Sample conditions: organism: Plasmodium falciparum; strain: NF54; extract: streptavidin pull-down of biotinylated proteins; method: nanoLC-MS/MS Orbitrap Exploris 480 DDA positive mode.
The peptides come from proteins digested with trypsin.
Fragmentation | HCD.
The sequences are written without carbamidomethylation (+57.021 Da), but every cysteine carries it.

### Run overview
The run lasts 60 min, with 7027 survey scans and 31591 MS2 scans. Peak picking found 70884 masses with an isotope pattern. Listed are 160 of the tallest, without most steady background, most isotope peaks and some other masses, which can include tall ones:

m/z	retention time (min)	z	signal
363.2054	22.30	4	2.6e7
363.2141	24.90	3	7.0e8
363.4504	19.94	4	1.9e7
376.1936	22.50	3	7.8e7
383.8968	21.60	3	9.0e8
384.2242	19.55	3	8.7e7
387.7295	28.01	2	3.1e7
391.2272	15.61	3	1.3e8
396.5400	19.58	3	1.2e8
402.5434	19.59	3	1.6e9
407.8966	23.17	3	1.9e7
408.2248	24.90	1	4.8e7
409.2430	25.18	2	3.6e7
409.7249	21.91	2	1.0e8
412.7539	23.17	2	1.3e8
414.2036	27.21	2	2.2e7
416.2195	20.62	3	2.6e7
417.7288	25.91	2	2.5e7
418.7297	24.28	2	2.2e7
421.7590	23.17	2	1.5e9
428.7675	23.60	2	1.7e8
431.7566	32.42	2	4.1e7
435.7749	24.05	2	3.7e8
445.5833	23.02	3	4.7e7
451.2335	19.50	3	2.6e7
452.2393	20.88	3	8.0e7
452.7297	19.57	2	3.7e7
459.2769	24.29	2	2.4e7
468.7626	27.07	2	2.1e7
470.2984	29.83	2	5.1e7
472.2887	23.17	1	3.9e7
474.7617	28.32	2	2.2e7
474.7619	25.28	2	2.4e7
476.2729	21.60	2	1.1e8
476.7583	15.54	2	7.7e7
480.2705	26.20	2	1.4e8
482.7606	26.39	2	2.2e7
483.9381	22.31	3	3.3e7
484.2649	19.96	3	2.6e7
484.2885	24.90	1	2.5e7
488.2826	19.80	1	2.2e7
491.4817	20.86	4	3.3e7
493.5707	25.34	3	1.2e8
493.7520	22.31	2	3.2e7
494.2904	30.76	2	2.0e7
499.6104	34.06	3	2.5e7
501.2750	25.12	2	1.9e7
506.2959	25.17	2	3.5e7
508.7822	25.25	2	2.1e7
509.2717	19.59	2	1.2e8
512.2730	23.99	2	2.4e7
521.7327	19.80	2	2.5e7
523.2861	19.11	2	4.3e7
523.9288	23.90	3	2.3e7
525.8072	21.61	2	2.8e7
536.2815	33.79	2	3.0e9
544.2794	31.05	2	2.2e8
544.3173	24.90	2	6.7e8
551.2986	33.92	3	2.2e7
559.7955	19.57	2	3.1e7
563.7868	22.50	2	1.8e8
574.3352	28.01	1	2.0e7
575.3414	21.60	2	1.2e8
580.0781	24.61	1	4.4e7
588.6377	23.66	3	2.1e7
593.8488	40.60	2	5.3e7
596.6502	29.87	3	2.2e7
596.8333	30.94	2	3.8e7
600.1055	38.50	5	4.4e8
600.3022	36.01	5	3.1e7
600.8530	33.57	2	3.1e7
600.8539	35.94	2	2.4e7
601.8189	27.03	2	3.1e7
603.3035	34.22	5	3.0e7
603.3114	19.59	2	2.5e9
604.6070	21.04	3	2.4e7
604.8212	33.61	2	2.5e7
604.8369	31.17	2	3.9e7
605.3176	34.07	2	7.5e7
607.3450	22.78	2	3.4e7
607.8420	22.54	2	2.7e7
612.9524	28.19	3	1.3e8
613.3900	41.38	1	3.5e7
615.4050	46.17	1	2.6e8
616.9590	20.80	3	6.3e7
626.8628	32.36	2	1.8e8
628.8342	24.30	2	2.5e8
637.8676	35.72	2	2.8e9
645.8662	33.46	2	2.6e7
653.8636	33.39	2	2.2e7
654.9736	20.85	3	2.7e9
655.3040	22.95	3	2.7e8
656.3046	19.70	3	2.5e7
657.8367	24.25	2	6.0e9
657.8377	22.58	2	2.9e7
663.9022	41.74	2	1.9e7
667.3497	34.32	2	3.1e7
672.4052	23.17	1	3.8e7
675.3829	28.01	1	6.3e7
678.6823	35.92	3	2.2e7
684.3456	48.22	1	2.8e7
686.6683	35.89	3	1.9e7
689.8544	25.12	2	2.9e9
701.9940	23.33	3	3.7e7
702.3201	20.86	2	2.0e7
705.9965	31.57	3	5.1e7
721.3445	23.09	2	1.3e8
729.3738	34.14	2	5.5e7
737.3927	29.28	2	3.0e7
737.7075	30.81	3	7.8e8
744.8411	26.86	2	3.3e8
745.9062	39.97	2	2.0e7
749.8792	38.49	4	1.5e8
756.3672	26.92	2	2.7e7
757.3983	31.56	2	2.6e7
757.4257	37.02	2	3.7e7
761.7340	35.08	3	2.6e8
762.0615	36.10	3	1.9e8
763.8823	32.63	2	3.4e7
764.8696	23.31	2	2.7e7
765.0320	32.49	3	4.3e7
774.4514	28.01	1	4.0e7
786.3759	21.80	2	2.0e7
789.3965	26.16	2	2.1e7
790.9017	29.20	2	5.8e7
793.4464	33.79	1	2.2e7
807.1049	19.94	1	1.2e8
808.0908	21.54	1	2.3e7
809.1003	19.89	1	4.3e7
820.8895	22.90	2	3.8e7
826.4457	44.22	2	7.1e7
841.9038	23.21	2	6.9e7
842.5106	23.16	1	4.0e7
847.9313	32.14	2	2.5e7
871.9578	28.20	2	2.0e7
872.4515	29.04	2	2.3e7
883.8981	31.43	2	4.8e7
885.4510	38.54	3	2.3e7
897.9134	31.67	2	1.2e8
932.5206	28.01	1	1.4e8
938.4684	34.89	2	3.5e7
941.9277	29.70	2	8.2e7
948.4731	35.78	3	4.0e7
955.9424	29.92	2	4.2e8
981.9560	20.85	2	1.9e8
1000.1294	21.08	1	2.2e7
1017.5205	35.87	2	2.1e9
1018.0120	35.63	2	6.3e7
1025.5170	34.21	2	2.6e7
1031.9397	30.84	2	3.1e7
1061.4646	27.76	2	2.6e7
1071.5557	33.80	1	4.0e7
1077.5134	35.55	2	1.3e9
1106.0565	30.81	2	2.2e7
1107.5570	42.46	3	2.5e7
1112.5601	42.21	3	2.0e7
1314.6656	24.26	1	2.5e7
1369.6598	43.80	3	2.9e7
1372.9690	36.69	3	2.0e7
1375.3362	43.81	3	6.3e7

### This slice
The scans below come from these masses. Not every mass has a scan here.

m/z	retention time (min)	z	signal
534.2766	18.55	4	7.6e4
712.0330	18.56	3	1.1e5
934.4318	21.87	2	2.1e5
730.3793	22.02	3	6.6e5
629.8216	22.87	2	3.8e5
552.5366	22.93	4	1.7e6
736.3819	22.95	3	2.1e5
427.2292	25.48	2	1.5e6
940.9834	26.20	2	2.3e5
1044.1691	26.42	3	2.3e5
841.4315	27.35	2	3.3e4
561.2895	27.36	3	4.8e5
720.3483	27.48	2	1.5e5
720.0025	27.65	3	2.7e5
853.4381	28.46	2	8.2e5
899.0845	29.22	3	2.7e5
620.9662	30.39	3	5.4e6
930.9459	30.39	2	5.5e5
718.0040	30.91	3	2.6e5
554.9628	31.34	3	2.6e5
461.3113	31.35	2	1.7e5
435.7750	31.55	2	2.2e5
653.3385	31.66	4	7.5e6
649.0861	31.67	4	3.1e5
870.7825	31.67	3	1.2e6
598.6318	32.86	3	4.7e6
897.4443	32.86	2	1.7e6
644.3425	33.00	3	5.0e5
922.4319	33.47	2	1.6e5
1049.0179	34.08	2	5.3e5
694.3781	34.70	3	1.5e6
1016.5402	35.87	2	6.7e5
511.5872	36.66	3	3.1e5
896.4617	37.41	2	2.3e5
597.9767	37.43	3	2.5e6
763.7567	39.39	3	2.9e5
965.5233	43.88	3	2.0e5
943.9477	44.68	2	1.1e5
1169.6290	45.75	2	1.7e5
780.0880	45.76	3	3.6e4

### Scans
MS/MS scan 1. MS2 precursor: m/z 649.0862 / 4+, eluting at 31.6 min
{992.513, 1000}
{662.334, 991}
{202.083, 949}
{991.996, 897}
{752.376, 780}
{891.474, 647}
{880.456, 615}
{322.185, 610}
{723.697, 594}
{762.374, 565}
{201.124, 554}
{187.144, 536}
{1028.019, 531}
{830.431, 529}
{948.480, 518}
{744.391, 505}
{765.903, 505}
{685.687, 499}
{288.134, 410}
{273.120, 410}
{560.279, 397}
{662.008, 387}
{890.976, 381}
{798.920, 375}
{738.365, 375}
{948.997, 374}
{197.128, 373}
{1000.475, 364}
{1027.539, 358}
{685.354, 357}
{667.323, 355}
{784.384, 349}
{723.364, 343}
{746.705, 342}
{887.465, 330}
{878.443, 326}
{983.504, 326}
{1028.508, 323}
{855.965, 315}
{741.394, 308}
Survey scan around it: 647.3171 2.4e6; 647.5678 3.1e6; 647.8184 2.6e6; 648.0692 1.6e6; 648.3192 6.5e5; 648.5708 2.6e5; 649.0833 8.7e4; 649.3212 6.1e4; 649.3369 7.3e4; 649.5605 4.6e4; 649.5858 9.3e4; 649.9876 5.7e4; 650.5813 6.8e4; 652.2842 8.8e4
Best candidate: ELISN(-nh3)ASDALDKIRYESITDTQK (35%)
What each peak is:
y12 2+: 741.394
y13 2+ +D: 798.920
y15 2+ +AL: 890.976
y16 2+ +D: 948.480
y17 2+ +S: 991.996
y18 2+ +A: 1027.539
y18 3+: 685.354
y20 3+ +SN(-nh3): 746.705
y20 4+: 560.279
y21 3+ +I: 784.384
y5-NH3 2+: 288.134
y17-NH3 2+: 983.504
b18-H2O 2+: 992.513
y18 3+ isotope: 685.687
y15 2+ isotope: 891.474

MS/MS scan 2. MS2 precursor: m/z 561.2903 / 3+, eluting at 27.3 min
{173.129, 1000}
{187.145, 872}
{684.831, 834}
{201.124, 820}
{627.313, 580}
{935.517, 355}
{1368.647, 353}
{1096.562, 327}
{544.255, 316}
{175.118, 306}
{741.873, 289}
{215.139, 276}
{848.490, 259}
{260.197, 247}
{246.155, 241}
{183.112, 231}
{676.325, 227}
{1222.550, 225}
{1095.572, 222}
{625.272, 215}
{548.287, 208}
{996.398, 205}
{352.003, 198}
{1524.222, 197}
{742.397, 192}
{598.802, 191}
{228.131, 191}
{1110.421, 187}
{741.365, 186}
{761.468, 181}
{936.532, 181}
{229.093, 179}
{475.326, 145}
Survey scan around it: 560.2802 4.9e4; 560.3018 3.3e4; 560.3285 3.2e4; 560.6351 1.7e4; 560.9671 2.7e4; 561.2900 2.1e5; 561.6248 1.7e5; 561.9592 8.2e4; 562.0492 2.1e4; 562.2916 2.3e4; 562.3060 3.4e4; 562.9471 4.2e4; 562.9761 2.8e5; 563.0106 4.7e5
Best candidate: VTIDGTCSSMKELIK (99%)
What each peak is:
y2 +IK: 260.197
y3 2+ +L: 187.145
y6 +MKE: 761.468
y7 +S: 848.490
y8 +S: 935.517
y9 +C: 1095.572
y9 2+: 548.287
y10 2+ +T: 598.802
y11 2+ +G: 627.313
y12 +D: 1368.647
y12 2+: 684.831
y13 2+ +I: 741.365
b2 +VT: 201.124
y12-NH3 2+: 676.325
b2-H2O: 183.112
a2: 173.129
int(TI): 215.139
y13 2+ isotope: 741.873

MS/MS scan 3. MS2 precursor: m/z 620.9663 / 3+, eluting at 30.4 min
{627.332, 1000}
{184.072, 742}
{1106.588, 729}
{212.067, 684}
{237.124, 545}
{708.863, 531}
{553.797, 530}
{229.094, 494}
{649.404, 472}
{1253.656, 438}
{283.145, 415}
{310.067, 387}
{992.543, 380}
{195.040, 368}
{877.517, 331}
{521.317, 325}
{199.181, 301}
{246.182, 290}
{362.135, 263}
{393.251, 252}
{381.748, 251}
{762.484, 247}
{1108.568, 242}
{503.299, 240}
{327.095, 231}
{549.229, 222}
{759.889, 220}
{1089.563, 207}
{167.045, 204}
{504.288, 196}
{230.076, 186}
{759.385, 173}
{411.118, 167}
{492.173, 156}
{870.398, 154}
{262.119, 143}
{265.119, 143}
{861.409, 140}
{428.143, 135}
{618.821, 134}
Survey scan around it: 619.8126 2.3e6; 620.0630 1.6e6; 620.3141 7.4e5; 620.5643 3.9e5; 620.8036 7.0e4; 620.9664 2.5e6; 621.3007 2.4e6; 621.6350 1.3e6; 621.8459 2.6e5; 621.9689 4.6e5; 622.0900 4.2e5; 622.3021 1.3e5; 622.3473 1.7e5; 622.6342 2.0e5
Best candidate: NNDTYFNDDIKQFVK (99%)
What each peak is:
y2 +VK: 246.182
y3 +F: 393.251
y5 +KQ: 649.404
y6 +I: 762.484
y6 2+: 381.748
y7 +D: 877.517
y8 +D: 992.543
y9 +N: 1106.588
y9 2+: 553.797
y10 +F: 1253.656
y10 2+: 627.332
y11 2+ +Y: 708.863
y12 2+ +T: 759.385
b2 +NN: 229.094
y4-H2O: 503.299
y4-NH3: 504.288
y9-NH3: 1089.563
y10-NH3 2+: 618.821
b2-NH3: 212.067
b3-NH3: 327.095
b4-NH3: 428.143
int(ND): 230.076
int(TY-CO): 237.124
int(FN): 262.119
int(TY): 265.119
int(FNDD): 492.173
y12 2+ isotope: 759.889

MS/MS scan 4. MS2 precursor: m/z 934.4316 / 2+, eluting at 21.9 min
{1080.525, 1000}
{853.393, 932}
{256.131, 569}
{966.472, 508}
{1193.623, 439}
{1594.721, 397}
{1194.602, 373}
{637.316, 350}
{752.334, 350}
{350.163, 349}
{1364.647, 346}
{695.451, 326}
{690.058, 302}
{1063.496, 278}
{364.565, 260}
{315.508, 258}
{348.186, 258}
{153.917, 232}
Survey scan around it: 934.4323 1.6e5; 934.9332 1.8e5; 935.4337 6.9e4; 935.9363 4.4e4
Best candidate: SSVDDGNINLTDTSTSNK (99%)
What each peak is:
y3 +SNK: 348.186
y6 +TST: 637.316
y7 +D: 752.334
y8 +T: 853.393
y9 +L: 966.472
y10 +N: 1080.525
y11 +I: 1193.623
y13 +GN: 1364.647
y15 +DD: 1594.721
y10-NH3: 1063.496
b3-H2O: 256.131

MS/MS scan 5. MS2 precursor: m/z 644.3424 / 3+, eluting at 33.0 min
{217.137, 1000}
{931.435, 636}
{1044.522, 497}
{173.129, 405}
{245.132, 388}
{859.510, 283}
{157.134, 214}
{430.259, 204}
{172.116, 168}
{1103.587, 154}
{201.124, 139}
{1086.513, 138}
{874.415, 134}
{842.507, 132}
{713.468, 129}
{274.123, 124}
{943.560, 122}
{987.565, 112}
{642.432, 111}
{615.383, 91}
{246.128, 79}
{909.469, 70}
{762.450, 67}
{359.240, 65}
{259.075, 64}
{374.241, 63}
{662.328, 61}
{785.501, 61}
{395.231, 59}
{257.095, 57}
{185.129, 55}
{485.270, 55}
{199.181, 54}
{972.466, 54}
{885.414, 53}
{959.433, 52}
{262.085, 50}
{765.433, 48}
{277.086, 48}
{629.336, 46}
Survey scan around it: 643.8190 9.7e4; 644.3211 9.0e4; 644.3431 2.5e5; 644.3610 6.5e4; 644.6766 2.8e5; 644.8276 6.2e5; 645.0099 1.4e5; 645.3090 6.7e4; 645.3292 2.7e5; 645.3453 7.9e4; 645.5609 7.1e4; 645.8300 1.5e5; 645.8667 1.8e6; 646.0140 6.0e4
Best candidate: LCENADKLGAPFLQNLK (90%)
What each peak is:
y3 +NLK: 374.241
y5 +LQ: 615.383
y6 +F: 762.450
y7 +P: 859.510
y7 2+: 430.259
y9 +GA: 987.565
y16 2+: 909.469
b2 +LC: 274.123
y4-NH3: 485.270
a2: 246.128
Likely co-fragmented peptide: AICTEAGLLALR [z=2] - b2 185.129, y3 359.240, y6 642.432, y7 713.468, y8 842.507, y9 943.560, y10 1103.587

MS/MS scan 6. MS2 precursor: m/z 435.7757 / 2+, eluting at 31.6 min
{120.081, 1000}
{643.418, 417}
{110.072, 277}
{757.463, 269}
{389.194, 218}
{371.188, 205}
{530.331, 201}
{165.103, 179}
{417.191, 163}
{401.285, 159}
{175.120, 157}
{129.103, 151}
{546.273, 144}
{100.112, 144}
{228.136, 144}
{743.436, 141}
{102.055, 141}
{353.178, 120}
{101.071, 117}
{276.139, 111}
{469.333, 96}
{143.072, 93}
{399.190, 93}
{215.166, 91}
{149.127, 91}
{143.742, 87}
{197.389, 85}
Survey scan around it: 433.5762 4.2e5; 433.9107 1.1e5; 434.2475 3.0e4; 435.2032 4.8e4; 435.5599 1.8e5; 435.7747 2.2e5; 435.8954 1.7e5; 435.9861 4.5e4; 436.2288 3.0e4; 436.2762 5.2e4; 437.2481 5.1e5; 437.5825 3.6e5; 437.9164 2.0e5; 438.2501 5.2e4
Best candidate: INLELLR (85%); alternatively INIELLR (10%)
What each peak is (top candidate):
y1 +R: 175.120
y3 +LL: 401.285
y4 +E: 530.331
y5 +L: 643.418
y6 +N: 757.463
b2 +IN: 228.136
immonium E: 102.055

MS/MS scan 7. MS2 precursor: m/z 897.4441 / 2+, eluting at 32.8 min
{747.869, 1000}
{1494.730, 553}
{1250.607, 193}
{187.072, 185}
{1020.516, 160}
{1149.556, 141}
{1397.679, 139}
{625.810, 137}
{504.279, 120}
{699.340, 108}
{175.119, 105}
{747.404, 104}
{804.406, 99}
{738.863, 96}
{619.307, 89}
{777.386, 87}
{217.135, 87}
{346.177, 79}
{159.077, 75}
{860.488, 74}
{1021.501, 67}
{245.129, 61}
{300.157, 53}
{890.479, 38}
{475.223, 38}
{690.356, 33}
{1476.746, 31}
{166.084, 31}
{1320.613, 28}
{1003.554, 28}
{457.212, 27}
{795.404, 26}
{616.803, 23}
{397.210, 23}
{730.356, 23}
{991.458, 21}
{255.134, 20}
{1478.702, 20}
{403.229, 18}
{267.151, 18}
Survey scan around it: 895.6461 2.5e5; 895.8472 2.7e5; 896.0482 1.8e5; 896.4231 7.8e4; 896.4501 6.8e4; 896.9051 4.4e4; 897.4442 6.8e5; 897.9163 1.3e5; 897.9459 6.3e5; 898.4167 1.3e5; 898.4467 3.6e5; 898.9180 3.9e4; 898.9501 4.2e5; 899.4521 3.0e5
Best candidate: DALPFTECLKDTVER (99%)
What each peak is:
y1 +R: 175.119
y3 +VE: 403.229
y4 +T: 504.279
y5 +D: 619.307
y6 +K: 747.404
y7 +L: 860.488
y8 +C: 1020.516
y9 +E: 1149.556
y10 +T: 1250.607
y10 2+: 625.810
y11 +F: 1397.679
y11 2+: 699.340
y12 +P: 1494.730
y12 2+: 747.869
y13 2+ +L: 804.406
b2 +DA: 187.072
b3 +L: 300.157
b4 +P: 397.210
y10-H2O 2+: 616.803
y12-H2O 2+: 738.863
y13-H2O 2+: 795.404
a2: 159.077
int(PF-CO): 217.135
int(PF): 245.129
int(PFT): 346.177
int(PFTE): 475.223

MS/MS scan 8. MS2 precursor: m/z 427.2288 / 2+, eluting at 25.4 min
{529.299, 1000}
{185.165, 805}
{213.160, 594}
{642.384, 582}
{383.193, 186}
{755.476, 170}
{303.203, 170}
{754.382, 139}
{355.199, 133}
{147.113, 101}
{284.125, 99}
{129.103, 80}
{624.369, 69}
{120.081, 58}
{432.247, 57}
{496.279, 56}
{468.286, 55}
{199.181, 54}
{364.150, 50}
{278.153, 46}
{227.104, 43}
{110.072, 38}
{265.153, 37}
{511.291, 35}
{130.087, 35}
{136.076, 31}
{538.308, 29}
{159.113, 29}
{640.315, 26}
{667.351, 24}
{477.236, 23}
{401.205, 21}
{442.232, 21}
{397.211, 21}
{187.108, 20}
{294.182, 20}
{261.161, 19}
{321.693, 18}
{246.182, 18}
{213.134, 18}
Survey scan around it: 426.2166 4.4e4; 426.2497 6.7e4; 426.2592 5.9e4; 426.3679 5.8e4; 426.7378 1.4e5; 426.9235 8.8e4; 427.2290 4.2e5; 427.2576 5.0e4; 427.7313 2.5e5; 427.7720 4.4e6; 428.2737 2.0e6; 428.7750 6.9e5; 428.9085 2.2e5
Best candidate: VSEFLMK (90%)
What each peak is:
y1 +K: 147.113
y2 +M: 278.153
y4 +FL: 538.308
y5 +E: 667.351
y6 +S: 754.382
b2 +VS: 187.108
y1-H2O: 129.103
y1-NH3: 130.087
a2: 159.113
immonium F: 120.081
Likely co-fragmented peptide: VLIPEGVK [z=2] - b2 213.160, y2 246.182, y3 303.203, y4 432.247, y5 529.299, y6 642.384

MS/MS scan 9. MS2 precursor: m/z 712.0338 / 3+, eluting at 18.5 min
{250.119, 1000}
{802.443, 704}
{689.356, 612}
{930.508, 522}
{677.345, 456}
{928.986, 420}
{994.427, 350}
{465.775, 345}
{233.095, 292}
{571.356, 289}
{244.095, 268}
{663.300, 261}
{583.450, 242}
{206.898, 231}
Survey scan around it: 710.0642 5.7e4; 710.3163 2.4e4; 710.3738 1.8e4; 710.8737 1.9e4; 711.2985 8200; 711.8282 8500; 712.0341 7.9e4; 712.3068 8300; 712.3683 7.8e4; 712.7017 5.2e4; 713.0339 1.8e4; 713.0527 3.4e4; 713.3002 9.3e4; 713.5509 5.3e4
Best candidate: NYNEEKSEPIKLTQQNAK (90%)
What each peak is:
y6: 689.356
y7 +L: 802.443
y8 2+ +K: 465.775
y16 2+: 928.986
b8: 994.427
a2: 250.119
int(NE): 244.095

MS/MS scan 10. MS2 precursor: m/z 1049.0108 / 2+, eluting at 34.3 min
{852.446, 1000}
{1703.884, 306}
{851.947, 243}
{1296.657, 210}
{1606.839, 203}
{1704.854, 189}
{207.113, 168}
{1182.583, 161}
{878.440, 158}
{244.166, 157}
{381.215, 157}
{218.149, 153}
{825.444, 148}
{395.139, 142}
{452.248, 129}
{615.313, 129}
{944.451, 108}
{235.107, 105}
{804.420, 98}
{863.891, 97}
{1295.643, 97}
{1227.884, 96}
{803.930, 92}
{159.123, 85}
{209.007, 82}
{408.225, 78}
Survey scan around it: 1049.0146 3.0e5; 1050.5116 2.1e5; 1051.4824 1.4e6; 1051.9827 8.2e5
Best candidate: AYCPPNVIENNPIYAYAK (99%)
What each peak is:
y2 +AK: 218.149
y3 +Y: 381.215
y4 +A: 452.248
y5 +Y: 615.313
y7 +PI: 825.444
y10 +ENN: 1182.583
y11 +I: 1295.643
y15 2+: 851.947
b2 +AY: 235.107
b3 +C: 395.139
a2: 207.113
int(PPNV): 408.225

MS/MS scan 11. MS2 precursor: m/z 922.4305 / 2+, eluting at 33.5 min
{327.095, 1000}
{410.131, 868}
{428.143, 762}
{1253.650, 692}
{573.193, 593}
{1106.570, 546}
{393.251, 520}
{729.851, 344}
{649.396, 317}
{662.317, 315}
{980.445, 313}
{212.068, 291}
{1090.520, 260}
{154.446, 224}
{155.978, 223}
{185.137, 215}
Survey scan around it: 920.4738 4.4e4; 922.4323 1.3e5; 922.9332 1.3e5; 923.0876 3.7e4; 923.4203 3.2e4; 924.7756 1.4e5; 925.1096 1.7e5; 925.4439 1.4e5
Best candidate: N(-nh3)NDTYFNDDIKQFVK (35%); alternatively NN(-nh3)DTYFNDDIKQFVK (35%)
What each peak is (top candidate):
y3 +FVK: 393.251
y5 +KQ: 649.396
y9: 1106.570
y10 +F: 1253.650
b2 +N(-nh3)N: 212.068
b3 +D: 327.095
b4 +T: 428.143
b4-H2O: 410.131
b5-H2O: 573.193

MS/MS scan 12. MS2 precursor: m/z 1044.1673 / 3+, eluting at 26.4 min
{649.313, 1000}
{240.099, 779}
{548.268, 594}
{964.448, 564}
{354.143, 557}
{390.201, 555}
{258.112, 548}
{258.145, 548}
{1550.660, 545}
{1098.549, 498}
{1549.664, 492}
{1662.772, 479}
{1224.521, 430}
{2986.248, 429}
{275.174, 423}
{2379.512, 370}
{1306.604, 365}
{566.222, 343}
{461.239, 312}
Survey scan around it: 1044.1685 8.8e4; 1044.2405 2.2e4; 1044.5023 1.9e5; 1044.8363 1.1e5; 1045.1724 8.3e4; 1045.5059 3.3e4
Best candidate: EQNPDLSQKDSLILNENNNDSLTSADQK (90%)
What each peak is:
y2 +QK: 275.174
y3 +D: 390.201
y4 +A: 461.239
y5 +S: 548.268
y6 +T: 649.313
y9 +DSL: 964.448
y12 +NNN: 1306.604
y14 +NE: 1549.664
y15 +L: 1662.772
b2 +EQ: 258.112
y2-NH3: 258.145
b2-H2O: 240.099
b3-H2O: 354.143
b5-H2O: 566.222
y14 isotope: 1550.660

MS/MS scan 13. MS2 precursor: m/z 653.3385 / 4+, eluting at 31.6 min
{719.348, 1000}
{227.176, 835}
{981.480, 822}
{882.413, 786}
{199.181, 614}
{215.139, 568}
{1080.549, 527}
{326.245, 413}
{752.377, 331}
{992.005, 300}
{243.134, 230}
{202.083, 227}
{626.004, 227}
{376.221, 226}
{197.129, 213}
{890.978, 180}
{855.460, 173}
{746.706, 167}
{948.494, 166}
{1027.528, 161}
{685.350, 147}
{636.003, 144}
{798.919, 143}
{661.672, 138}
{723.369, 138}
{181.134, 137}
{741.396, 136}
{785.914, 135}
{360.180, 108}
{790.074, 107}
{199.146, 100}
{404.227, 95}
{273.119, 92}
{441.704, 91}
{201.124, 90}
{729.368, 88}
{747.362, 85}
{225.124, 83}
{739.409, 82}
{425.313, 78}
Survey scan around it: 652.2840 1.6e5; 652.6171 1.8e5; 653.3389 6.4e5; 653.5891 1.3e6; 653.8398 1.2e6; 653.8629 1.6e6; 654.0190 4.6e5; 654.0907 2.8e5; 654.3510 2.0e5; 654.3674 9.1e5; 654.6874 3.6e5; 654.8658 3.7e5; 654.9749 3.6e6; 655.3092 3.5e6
Best candidate: ELISNASDALDKIRYESITDTQK (99%)
What each peak is:
y3 +TQK: 376.221
y12 2+: 741.396
y13 2+ +D: 798.919
y14 2+ +L: 855.460
y15 2+ +A: 890.978
y16 2+ +D: 948.494
y17 2+ +S: 992.005
y17 3+: 661.672
y18 2+ +A: 1027.528
y18 3+: 685.350
y19 3+ +N: 723.369
y20 3+ +S: 752.377
y21 3+ +I: 790.074
b2 +EL: 243.134
b2-H2O: 225.124
a2: 215.139
int(SNA): 273.119

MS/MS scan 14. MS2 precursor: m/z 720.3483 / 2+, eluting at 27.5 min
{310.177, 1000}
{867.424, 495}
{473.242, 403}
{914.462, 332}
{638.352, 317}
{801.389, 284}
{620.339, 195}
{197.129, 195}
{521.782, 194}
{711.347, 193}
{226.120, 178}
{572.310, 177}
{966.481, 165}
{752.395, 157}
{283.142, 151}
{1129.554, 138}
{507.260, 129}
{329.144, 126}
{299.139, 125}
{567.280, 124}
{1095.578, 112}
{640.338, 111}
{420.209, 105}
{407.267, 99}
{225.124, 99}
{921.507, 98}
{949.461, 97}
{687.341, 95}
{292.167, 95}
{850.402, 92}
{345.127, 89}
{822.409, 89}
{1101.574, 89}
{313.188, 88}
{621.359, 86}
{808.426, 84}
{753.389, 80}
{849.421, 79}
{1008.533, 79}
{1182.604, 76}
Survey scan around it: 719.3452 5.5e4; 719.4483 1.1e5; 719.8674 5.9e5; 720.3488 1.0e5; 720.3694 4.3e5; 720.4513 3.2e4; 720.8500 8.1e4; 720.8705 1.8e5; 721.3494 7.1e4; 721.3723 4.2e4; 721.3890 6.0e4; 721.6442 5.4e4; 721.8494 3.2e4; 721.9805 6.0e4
Best candidate: CPSSSIQIFGSEK (99%)
What each peak is:
y4: 420.209
y5 +F: 567.280
y7 +QI: 808.426
y8 +I: 921.507
y9 +S: 1008.533
y10 +S: 1095.578
y11 +S: 1182.604
y12 2+ +P: 640.338
b3 +CPS: 345.127
precursor-H2O 2+: 711.347

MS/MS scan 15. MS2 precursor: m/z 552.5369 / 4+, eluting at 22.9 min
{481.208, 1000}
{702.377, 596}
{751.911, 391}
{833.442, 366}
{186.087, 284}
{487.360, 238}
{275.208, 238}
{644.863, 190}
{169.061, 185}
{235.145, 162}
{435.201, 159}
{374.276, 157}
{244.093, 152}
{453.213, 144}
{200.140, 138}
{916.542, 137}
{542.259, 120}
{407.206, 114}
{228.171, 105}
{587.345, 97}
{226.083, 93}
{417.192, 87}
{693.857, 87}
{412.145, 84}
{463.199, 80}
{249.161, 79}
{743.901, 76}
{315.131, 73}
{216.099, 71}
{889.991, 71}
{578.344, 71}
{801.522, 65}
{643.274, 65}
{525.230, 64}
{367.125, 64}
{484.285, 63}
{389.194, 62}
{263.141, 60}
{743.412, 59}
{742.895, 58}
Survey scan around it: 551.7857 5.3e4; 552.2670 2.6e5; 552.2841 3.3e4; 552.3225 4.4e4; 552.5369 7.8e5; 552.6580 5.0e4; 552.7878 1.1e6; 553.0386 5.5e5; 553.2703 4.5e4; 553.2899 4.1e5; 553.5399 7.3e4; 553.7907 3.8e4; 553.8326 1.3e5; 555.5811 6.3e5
Best candidate: ANENLYVDDEKDTNVLVKK (99%)
What each peak is:
y2 +KK: 275.208
y3 +V: 374.276
y4 +L: 487.360
y7 +TNV: 801.522
y8 +D: 916.542
y10 2+ +EK: 587.345
y11 2+ +D: 644.863
y12 2+ +D: 702.377
y13 2+ +V: 751.911
y14 2+ +Y: 833.442
y15 2+ +L: 889.991
b2 +AN: 186.087
b3 +E: 315.131
b5 +NL: 542.259
y10-H2O 2+: 578.344
y12-NH3 2+: 693.857
y13-H2O 2+: 742.895
b2-NH3: 169.061
b4-NH3: 412.145
b5-NH3: 525.230
int(TN): 216.099
int(NE-H2O): 226.083
int(VK): 228.171
int(YV-CO): 235.145
int(NE): 244.093
int(YV): 263.141

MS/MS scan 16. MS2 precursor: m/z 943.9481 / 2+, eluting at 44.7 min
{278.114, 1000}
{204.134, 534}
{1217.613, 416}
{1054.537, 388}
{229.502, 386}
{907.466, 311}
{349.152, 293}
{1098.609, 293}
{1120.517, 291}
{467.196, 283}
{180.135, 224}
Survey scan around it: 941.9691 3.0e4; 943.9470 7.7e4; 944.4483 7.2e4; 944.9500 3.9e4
Best candidate: YNASYAYFTLMNMIGK (90%)
What each peak is:
y2 +GK: 204.134
y8: 907.466
y9 +F: 1054.537
y10 +Y: 1217.613
b2 +YN: 278.114
b3 +A: 349.152

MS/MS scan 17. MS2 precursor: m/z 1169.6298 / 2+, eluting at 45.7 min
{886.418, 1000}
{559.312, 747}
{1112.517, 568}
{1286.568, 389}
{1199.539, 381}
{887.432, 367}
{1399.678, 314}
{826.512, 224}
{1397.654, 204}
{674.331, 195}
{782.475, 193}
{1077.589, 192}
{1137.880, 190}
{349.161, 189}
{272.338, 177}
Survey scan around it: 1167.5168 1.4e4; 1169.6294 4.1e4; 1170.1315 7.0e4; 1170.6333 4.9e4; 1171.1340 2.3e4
Best candidate: TVLLSIQALLSSPEPDDPLDSK (90%)
What each peak is:
y5: 559.312
y6 +D: 674.331
y8 +PD: 886.418
y10 +PE: 1112.517
y11 +S: 1199.539
y12 +S: 1286.568
y13 +L: 1399.678
b8: 826.512

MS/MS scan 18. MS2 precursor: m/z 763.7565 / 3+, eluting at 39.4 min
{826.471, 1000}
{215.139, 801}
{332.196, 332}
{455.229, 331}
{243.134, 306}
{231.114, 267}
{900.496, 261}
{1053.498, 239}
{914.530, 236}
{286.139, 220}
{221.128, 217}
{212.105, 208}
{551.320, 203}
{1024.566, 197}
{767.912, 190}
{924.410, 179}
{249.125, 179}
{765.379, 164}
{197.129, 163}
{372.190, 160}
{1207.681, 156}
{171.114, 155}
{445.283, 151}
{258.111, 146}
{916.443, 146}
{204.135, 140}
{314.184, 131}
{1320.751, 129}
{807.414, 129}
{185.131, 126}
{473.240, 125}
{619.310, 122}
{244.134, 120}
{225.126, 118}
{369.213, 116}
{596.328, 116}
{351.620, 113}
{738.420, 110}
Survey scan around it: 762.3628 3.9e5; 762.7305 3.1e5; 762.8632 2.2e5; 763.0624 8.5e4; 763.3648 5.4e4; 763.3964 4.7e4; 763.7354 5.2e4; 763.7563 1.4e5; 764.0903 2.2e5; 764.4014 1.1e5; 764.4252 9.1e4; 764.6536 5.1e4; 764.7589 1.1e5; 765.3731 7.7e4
Best candidate: EIFTFPIEERIPTGTLIQGK (90%)
What each peak is:
y2 +GK: 204.135
y3 +Q: 332.196
y4 +I: 445.283
y9: 914.530
y15 2+: 826.471
b2 +EI: 243.134
y3-H2O: 314.184
b2-H2O: 225.126
b3-H2O: 372.190
b4-H2O: 473.240
b14-NH3 2+: 807.414
a2: 215.139
int(FT-CO): 221.128
int(FT-H2O): 231.114
int(FT): 249.125
int(IPTG): 369.213
int(PIEERI): 738.420

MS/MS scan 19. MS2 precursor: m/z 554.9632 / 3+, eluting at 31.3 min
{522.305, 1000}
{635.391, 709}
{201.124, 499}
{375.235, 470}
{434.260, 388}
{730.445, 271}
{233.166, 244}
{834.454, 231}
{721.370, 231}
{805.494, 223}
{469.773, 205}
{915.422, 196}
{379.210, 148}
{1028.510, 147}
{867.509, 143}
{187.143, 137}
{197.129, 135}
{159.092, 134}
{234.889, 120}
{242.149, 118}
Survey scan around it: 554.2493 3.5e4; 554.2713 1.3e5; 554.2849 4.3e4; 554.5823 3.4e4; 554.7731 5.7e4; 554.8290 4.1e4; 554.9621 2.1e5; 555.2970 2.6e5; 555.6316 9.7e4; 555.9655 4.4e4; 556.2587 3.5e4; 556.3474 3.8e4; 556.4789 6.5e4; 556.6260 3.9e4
Best candidate: DLEKNEEGILFVTR (90%)
What each peak is:
y3 +VTR: 375.235
y4 +F: 522.305
y5 +L: 635.391
y7 +GI: 805.494
b8: 915.422
b9 +I: 1028.510
a2: 201.124

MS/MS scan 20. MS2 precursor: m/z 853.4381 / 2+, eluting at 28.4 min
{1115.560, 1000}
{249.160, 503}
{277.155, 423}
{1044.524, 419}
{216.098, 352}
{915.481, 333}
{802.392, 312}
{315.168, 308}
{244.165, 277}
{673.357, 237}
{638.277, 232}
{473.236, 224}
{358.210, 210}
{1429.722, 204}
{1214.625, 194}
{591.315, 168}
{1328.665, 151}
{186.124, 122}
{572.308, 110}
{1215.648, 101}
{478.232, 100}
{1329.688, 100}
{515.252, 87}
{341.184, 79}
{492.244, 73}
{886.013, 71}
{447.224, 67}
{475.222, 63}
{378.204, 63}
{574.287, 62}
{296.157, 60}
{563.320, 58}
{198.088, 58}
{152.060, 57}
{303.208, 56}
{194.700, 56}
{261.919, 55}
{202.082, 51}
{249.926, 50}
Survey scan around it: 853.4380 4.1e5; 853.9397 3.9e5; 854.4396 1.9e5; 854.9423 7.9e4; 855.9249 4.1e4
Best candidate: LYTNVAEIETVDNPK (99%)
What each peak is:
y2 +PK: 244.165
y3 +N: 358.210
y4 +D: 473.236
y5 +V: 572.308
y6 +T: 673.357
y7 +E: 802.392
y8 +I: 915.481
y9 +E: 1044.524
y10 +A: 1115.560
y11 +V: 1214.625
y12 +N: 1328.665
y13 +T: 1429.722
b2 +LY: 277.155
b3 +T: 378.204
b4 +N: 492.244
b5 +V: 591.315
y3-NH3: 341.184
b4-NH3: 475.222
b5-NH3: 574.287
a2: 249.160
a5: 563.320
int(TN-H2O): 198.088
int(TN): 216.098
int(TNV): 315.168
int(YTNV): 478.232

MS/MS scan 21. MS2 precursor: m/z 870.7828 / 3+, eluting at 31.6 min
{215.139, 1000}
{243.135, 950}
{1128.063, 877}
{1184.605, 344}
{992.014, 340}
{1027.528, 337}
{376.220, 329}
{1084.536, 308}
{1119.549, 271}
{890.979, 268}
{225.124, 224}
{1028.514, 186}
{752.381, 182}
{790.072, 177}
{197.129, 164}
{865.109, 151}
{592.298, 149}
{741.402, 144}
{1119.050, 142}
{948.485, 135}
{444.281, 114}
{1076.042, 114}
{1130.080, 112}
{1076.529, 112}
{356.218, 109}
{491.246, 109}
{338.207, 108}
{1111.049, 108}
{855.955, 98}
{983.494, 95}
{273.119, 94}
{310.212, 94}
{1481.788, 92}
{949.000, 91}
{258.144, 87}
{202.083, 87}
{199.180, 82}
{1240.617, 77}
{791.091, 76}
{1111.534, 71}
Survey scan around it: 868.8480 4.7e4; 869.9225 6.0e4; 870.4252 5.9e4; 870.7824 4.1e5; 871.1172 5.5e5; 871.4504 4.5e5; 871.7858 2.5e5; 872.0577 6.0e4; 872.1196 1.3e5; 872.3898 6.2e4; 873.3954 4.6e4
Same neutral mass as scan 13, in a different charge state and at about the same time. Recurring here: that scan's y3, y12 2+, y15 2+, y16 2+, y17 2+, y18 2+, y20 3+ and y21 3+.
Best candidate: ELISNASDALDKIRYESITDTQK (99%)
What each peak is:
y3 +TQK: 376.220
y4 +D: 491.246
y5 +T: 592.298
y10: 1240.617
y12 +KI: 1481.788
y12 2+: 741.402
y15 2+ +ALD: 890.979
y16 2+ +D: 948.485
y17 2+ +S: 992.014
y18 2+ +A: 1027.528
y20 2+ +SN: 1128.063
y20 3+: 752.381
y21 2+ +I: 1184.605
y21 3+: 790.072
b2 +EL: 243.135
b3 +I: 356.218
y2-NH3: 258.144
y17-NH3 2+: 983.494
y19-NH3 2+: 1076.042
y20-H2O 2+: 1119.050
y20-NH3 2+: 1119.549
b2-H2O: 225.124
b3-H2O: 338.207
b11-H2O: 1111.534
a2: 215.139
precursor-NH3 3+: 865.109
int(SN): 202.083
int(SNA): 273.119

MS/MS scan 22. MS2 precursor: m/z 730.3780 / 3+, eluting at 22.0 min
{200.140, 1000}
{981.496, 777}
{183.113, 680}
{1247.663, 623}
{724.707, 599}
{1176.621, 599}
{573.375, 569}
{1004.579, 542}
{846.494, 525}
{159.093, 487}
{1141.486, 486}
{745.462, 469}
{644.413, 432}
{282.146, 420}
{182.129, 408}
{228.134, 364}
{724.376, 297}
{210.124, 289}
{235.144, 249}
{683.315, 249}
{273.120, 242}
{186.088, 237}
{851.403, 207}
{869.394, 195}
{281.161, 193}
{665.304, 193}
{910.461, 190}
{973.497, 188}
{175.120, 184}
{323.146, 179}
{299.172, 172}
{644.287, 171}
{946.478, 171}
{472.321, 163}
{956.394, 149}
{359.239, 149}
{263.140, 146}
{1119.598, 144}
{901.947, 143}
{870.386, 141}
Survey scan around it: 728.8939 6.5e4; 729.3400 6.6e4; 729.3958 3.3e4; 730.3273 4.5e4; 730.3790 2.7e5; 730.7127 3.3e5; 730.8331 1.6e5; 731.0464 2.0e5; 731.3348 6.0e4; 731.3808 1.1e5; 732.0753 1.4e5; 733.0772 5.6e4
Best candidate: QVAANTNDKAGDGTTTATILAR (99%)
What each peak is:
y1 +R: 175.120
y3 +LA: 359.239
y4 +I: 472.321
y5 +T: 573.375
y6 +A: 644.413
y7 +T: 745.462
y8 +T: 846.494
y10 +GT: 1004.579
y11 +D: 1119.598
y12 +G: 1176.621
y13 +A: 1247.663
y18 2+: 910.461
y20 2+ +AA: 981.496
b2 +QV: 228.134
b3 +A: 299.172
y18-NH3 2+: 901.947
b2-H2O: 210.124
b3-H2O: 281.161
b3-NH3: 282.146
a2: 200.140
precursor-H2O 3+: 724.376
precursor-NH3 3+: 724.707
int(AN): 186.088

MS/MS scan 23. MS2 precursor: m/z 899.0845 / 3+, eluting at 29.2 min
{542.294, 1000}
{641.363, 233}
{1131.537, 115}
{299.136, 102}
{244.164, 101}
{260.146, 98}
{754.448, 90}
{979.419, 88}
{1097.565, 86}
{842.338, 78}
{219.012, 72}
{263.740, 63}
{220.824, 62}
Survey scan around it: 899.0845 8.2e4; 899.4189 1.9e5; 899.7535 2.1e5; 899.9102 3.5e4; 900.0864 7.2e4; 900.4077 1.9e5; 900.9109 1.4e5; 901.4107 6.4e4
Best candidate: MKPTDGSFDSFNDGVDNNLVPSNPK (90%)
What each peak is:
y2 +PK: 244.164
y5 +PSN: 542.294
y6 +V: 641.363
y7 +L: 754.448
y10 +DNN: 1097.565
b2 +MK: 260.146
b9: 979.419
int(PSN): 299.136

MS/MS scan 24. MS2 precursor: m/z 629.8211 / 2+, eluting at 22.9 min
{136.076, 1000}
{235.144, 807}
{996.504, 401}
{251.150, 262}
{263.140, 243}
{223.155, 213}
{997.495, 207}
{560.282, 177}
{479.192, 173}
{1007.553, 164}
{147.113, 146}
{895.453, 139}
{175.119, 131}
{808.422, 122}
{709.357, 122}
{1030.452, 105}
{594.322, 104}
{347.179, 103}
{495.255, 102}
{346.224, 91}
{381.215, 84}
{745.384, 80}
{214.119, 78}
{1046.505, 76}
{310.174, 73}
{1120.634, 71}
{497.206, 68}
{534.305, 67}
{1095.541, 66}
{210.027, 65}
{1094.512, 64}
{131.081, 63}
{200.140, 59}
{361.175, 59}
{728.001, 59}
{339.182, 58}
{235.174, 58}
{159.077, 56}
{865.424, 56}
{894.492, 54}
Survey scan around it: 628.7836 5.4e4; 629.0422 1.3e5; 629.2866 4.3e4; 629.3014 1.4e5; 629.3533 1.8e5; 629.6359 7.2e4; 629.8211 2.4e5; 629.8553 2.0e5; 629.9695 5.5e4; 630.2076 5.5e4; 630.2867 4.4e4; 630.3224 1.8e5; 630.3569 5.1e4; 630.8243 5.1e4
Best candidate: YVTSVDVNYAK (99%)
What each peak is:
y1 +K: 147.113
y3 +YA: 381.215
y4 +N: 495.255
y5 +V: 594.322
y6 +D: 709.357
y7 +V: 808.422
y8 +S: 895.453
y9 +T: 996.504
b2 +YV: 263.140
y2-H2O: 200.140
b10-H2O: 1094.512
a2: 235.144
int(VN): 214.119
immonium Y: 136.076

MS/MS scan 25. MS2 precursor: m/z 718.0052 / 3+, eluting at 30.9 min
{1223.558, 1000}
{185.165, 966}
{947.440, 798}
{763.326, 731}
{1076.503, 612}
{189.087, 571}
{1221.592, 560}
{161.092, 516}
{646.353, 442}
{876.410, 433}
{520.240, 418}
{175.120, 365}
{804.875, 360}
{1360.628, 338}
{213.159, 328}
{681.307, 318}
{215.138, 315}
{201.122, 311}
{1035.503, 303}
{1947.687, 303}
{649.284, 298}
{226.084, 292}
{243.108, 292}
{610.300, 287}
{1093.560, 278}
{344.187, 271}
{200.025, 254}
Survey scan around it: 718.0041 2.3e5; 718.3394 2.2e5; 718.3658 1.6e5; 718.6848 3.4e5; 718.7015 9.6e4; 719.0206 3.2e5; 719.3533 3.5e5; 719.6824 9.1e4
Best candidate: TSNQLTFHFEALNEDTER (99%)
What each peak is:
y1 +R: 175.120
y4 +DTE: 520.240
y5 +E: 649.284
y6 +N: 763.326
y7 +L: 876.410
y8 +A: 947.440
y10 +FE: 1223.558
y11 +H: 1360.628
y13 2+ +TF: 804.875
b2 +TS: 189.087
a2: 161.092
precursor 2+: 1076.503
int(LT): 215.138
int(NQ): 243.108

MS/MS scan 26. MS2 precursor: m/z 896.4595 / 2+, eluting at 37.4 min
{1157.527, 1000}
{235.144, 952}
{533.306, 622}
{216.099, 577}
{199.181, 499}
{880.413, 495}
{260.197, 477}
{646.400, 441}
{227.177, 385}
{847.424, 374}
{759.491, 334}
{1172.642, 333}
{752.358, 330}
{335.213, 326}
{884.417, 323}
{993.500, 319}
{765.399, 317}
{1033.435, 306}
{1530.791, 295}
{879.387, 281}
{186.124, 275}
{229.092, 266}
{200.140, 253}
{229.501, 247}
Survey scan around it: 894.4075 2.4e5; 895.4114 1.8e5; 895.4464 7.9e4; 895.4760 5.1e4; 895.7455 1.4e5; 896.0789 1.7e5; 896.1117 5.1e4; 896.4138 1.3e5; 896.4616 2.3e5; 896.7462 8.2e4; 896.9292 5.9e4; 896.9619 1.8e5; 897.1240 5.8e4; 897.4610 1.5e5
Best candidate: VYNNEEFHILCLLK (90%)
What each peak is:
y2 +LK: 260.197
y4 +CL: 533.306
y5 +L: 646.400
y6 +I: 759.491
y9 +EFH: 1172.642
y12 2+ +NNE: 765.399
b8: 1033.435
a2: 235.144

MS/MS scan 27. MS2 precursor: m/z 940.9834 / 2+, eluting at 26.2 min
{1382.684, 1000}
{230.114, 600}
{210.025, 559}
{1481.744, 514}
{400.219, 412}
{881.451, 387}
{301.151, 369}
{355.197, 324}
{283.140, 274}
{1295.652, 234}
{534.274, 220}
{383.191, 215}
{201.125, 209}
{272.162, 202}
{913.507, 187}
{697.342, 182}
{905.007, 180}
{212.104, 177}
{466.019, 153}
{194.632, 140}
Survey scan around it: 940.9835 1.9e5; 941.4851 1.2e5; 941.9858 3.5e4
Best candidate: QTAVVSGSGNVALYCVQK (90%)
What each peak is:
y4: 534.274
y5 +Y: 697.342
y7 +AL: 881.451
y12: 1295.652
y13 +S: 1382.684
y14 +V: 1481.744
b2 +QT: 230.114
b3 +A: 301.151
b4 +V: 400.219
b2-H2O: 212.104
b3-H2O: 283.140
b4-NH3: 383.191
int(TAV): 272.162

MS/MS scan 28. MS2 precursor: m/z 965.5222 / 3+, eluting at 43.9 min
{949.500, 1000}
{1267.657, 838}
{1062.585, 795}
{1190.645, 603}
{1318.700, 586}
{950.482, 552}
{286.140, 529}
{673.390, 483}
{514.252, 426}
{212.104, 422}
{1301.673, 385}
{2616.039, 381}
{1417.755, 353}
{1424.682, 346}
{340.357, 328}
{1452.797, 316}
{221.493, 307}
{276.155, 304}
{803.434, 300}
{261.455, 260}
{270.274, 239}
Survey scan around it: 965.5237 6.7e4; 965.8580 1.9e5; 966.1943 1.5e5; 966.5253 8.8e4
Best candidate: GDLVEVIKDSPNPIVQQLFEGQVIEK (90%)
What each peak is:
y2 +EK: 276.155
y6: 673.390
y8 +FE: 949.500
y9 +L: 1062.585
y10 +Q: 1190.645
y11 +Q: 1318.700
b3 +GDL: 286.140
b5 +VE: 514.252
b12: 1267.657
y11-NH3: 1301.673
int(PN): 212.104

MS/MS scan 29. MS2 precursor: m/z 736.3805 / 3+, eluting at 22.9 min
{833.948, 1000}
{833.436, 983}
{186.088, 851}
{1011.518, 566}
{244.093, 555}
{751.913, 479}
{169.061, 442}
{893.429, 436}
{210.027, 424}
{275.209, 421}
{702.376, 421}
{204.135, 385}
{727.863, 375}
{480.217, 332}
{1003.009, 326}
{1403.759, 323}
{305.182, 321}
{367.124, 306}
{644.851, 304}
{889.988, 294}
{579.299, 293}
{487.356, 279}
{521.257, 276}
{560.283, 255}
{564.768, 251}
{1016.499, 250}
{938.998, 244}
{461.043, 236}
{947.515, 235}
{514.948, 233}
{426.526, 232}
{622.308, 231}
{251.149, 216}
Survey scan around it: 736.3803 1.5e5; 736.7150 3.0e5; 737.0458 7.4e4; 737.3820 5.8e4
Same neutral mass as scan 15, in a different charge state and at about the same time. Recurring here: that scan's b2, y2, y4, y11 2+, y12 2+, y13 2+, y14 2+ and y15 2+.
Best candidate: ANENLYVDDEKDTNVLVKK (90%)
What each peak is:
y2 +KK: 275.209
y4 +LV: 487.356
y11 2+: 644.851
y12 +D: 1403.759
y12 2+: 702.376
y13 2+ +V: 751.913
y14 2+ +Y: 833.436
y15 2+ +L: 889.988
y17 2+ +EN: 1011.518
b2 +AN: 186.088
y17-NH3 2+: 1003.009
b2-NH3: 169.061
int(NE): 244.093

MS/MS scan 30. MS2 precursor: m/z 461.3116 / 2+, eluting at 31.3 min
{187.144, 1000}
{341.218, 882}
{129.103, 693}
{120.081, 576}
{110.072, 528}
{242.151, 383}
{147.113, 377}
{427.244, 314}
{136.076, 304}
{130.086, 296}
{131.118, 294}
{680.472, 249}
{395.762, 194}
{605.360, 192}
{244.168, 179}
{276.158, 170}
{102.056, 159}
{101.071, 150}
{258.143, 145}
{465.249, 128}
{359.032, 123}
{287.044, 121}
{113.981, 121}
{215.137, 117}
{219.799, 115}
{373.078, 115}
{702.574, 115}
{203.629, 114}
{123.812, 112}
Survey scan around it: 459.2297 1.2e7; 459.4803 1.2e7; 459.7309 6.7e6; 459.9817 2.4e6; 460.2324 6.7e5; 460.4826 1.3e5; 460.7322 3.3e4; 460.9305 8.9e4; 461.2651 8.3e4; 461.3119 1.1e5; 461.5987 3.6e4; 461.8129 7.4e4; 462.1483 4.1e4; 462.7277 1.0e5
Best candidate: IQILLPPK (99%)
What each peak is:
y1 +K: 147.113
y2 +P: 244.168
y3 +P: 341.218
y6 +ILL: 680.472
b2 +IQ: 242.151
y1-H2O: 129.103
y1-NH3: 130.086
immonium Q: 101.071

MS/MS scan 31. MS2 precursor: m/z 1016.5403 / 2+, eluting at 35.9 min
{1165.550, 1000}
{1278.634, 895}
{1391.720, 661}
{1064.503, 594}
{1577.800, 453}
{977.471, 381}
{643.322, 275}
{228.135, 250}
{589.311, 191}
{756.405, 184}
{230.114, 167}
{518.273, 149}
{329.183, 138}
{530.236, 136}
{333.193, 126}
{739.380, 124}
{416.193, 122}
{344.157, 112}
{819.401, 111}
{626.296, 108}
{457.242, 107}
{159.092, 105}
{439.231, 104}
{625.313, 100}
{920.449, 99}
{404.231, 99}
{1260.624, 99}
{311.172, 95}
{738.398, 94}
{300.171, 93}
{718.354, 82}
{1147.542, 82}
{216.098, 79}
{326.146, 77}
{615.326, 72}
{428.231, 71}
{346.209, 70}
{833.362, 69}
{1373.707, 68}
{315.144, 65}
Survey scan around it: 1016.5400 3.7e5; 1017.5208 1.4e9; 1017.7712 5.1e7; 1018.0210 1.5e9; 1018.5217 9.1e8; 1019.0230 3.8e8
Best candidate: none found
Seems to contain ions of: INTQWLLTSGTTEANAWK [z=2] - b2 228.135, b3 329.183, y2 333.193, y3 404.231, b4 457.242, y4 518.273, y5 589.311, b5 643.322, y6 718.354, b6 756.405, y7 819.401, y8 920.449, y9 977.471, y10 1064.503, y11 1165.550, y12 1278.634, y13 1391.720, y14 1577.800

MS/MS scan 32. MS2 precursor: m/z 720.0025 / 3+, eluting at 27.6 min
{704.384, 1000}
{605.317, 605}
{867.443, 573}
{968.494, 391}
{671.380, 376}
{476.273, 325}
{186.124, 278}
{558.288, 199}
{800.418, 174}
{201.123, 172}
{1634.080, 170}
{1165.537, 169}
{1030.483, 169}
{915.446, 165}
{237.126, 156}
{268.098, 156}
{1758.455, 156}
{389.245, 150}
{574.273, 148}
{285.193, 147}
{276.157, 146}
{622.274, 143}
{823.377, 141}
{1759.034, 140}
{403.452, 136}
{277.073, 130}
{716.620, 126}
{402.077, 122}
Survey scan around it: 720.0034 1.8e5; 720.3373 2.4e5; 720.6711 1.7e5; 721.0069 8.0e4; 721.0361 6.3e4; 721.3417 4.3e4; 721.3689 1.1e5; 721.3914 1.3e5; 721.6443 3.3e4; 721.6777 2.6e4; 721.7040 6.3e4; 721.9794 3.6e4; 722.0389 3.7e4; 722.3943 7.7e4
Best candidate: GKVSADIEDDCTYVESLEK (99%)
What each peak is:
y2 +EK: 276.157
y3 +L: 389.245
y4 +S: 476.273
y5 +E: 605.317
y6 +V: 704.384
y7 +Y: 867.443
y8 +T: 968.494
y10 2+ +DC: 622.274
b2 +GK: 186.124
b3 +V: 285.193
b6 +SAD: 558.288
b7 +I: 671.380
b8 +E: 800.418
b9 +D: 915.446
b10 +D: 1030.483
int(SL): 201.123

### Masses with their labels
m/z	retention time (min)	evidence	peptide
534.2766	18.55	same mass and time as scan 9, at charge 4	NYNEEKSEPIKLTQQNAK
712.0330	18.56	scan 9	NYNEEKSEPIKLTQQNAK
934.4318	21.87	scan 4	SSVDDGNINLTDTSTSNK
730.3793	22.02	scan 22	QVAANTNDKAGDGTTTATILAR
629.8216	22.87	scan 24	YVTSVDVNYAK
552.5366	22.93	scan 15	ANENLYVDDEKDTNVLVKK
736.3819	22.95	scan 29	ANENLYVDDEKDTNVLVKK
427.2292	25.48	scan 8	VSEFLMK
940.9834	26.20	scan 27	QTAVVSGSGNVALYCVQK
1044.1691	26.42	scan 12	EQNPDLSQKDSLILNENNNDSLTSADQK
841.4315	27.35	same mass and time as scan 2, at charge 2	VTIDGTCSSMKELIK
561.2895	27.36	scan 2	VTIDGTCSSMKELIK
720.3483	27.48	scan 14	CPSSSIQIFGSEK
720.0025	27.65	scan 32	GKVSADIEDDCTYVESLEK
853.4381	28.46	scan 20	LYTNVAEIETVDNPK
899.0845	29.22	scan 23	MKPTDGSFDSFNDGVDNNLVPSNPK
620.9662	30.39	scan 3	NNDTYFNDDIKQFVK
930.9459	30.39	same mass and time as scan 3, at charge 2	NNDTYFNDDIKQFVK
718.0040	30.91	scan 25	TSNQLTFHFEALNEDTER
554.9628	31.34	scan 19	DLEKNEEGILFVTR
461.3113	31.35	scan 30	IQILLPPK
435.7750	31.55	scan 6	INLELLR
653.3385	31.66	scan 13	ELISNASDALDKIRYESITDTQK
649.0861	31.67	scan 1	ELISN(-nh3)ASDALDKIRYESITDTQK (only a guess)
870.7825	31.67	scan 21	ELISNASDALDKIRYESITDTQK
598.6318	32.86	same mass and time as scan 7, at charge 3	DALPFTECLKDTVER
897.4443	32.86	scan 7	DALPFTECLKDTVER
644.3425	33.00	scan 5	LCENADKLGAPFLQNLK
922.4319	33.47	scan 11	N(-nh3)NDTYFNDDIKQFVK (only a guess)
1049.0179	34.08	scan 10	AYCPPNVIENNPIYAYAK
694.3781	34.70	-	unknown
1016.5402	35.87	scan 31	unknown
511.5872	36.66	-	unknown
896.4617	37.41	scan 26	VYNNEEFHILCLLK
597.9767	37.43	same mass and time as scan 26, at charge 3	VYNNEEFHILCLLK
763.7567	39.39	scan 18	EIFTFPIEERIPTGTLIQGK
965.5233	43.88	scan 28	GDLVEVIKDSPNPIVQQLFEGQVIEK
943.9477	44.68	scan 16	YNASYAYFTLMNMIGK
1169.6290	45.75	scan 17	TVLLSIQALLSSPEPDDPLDSK
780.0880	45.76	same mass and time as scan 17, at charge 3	TVLLSIQALLSSPEPDDPLDSK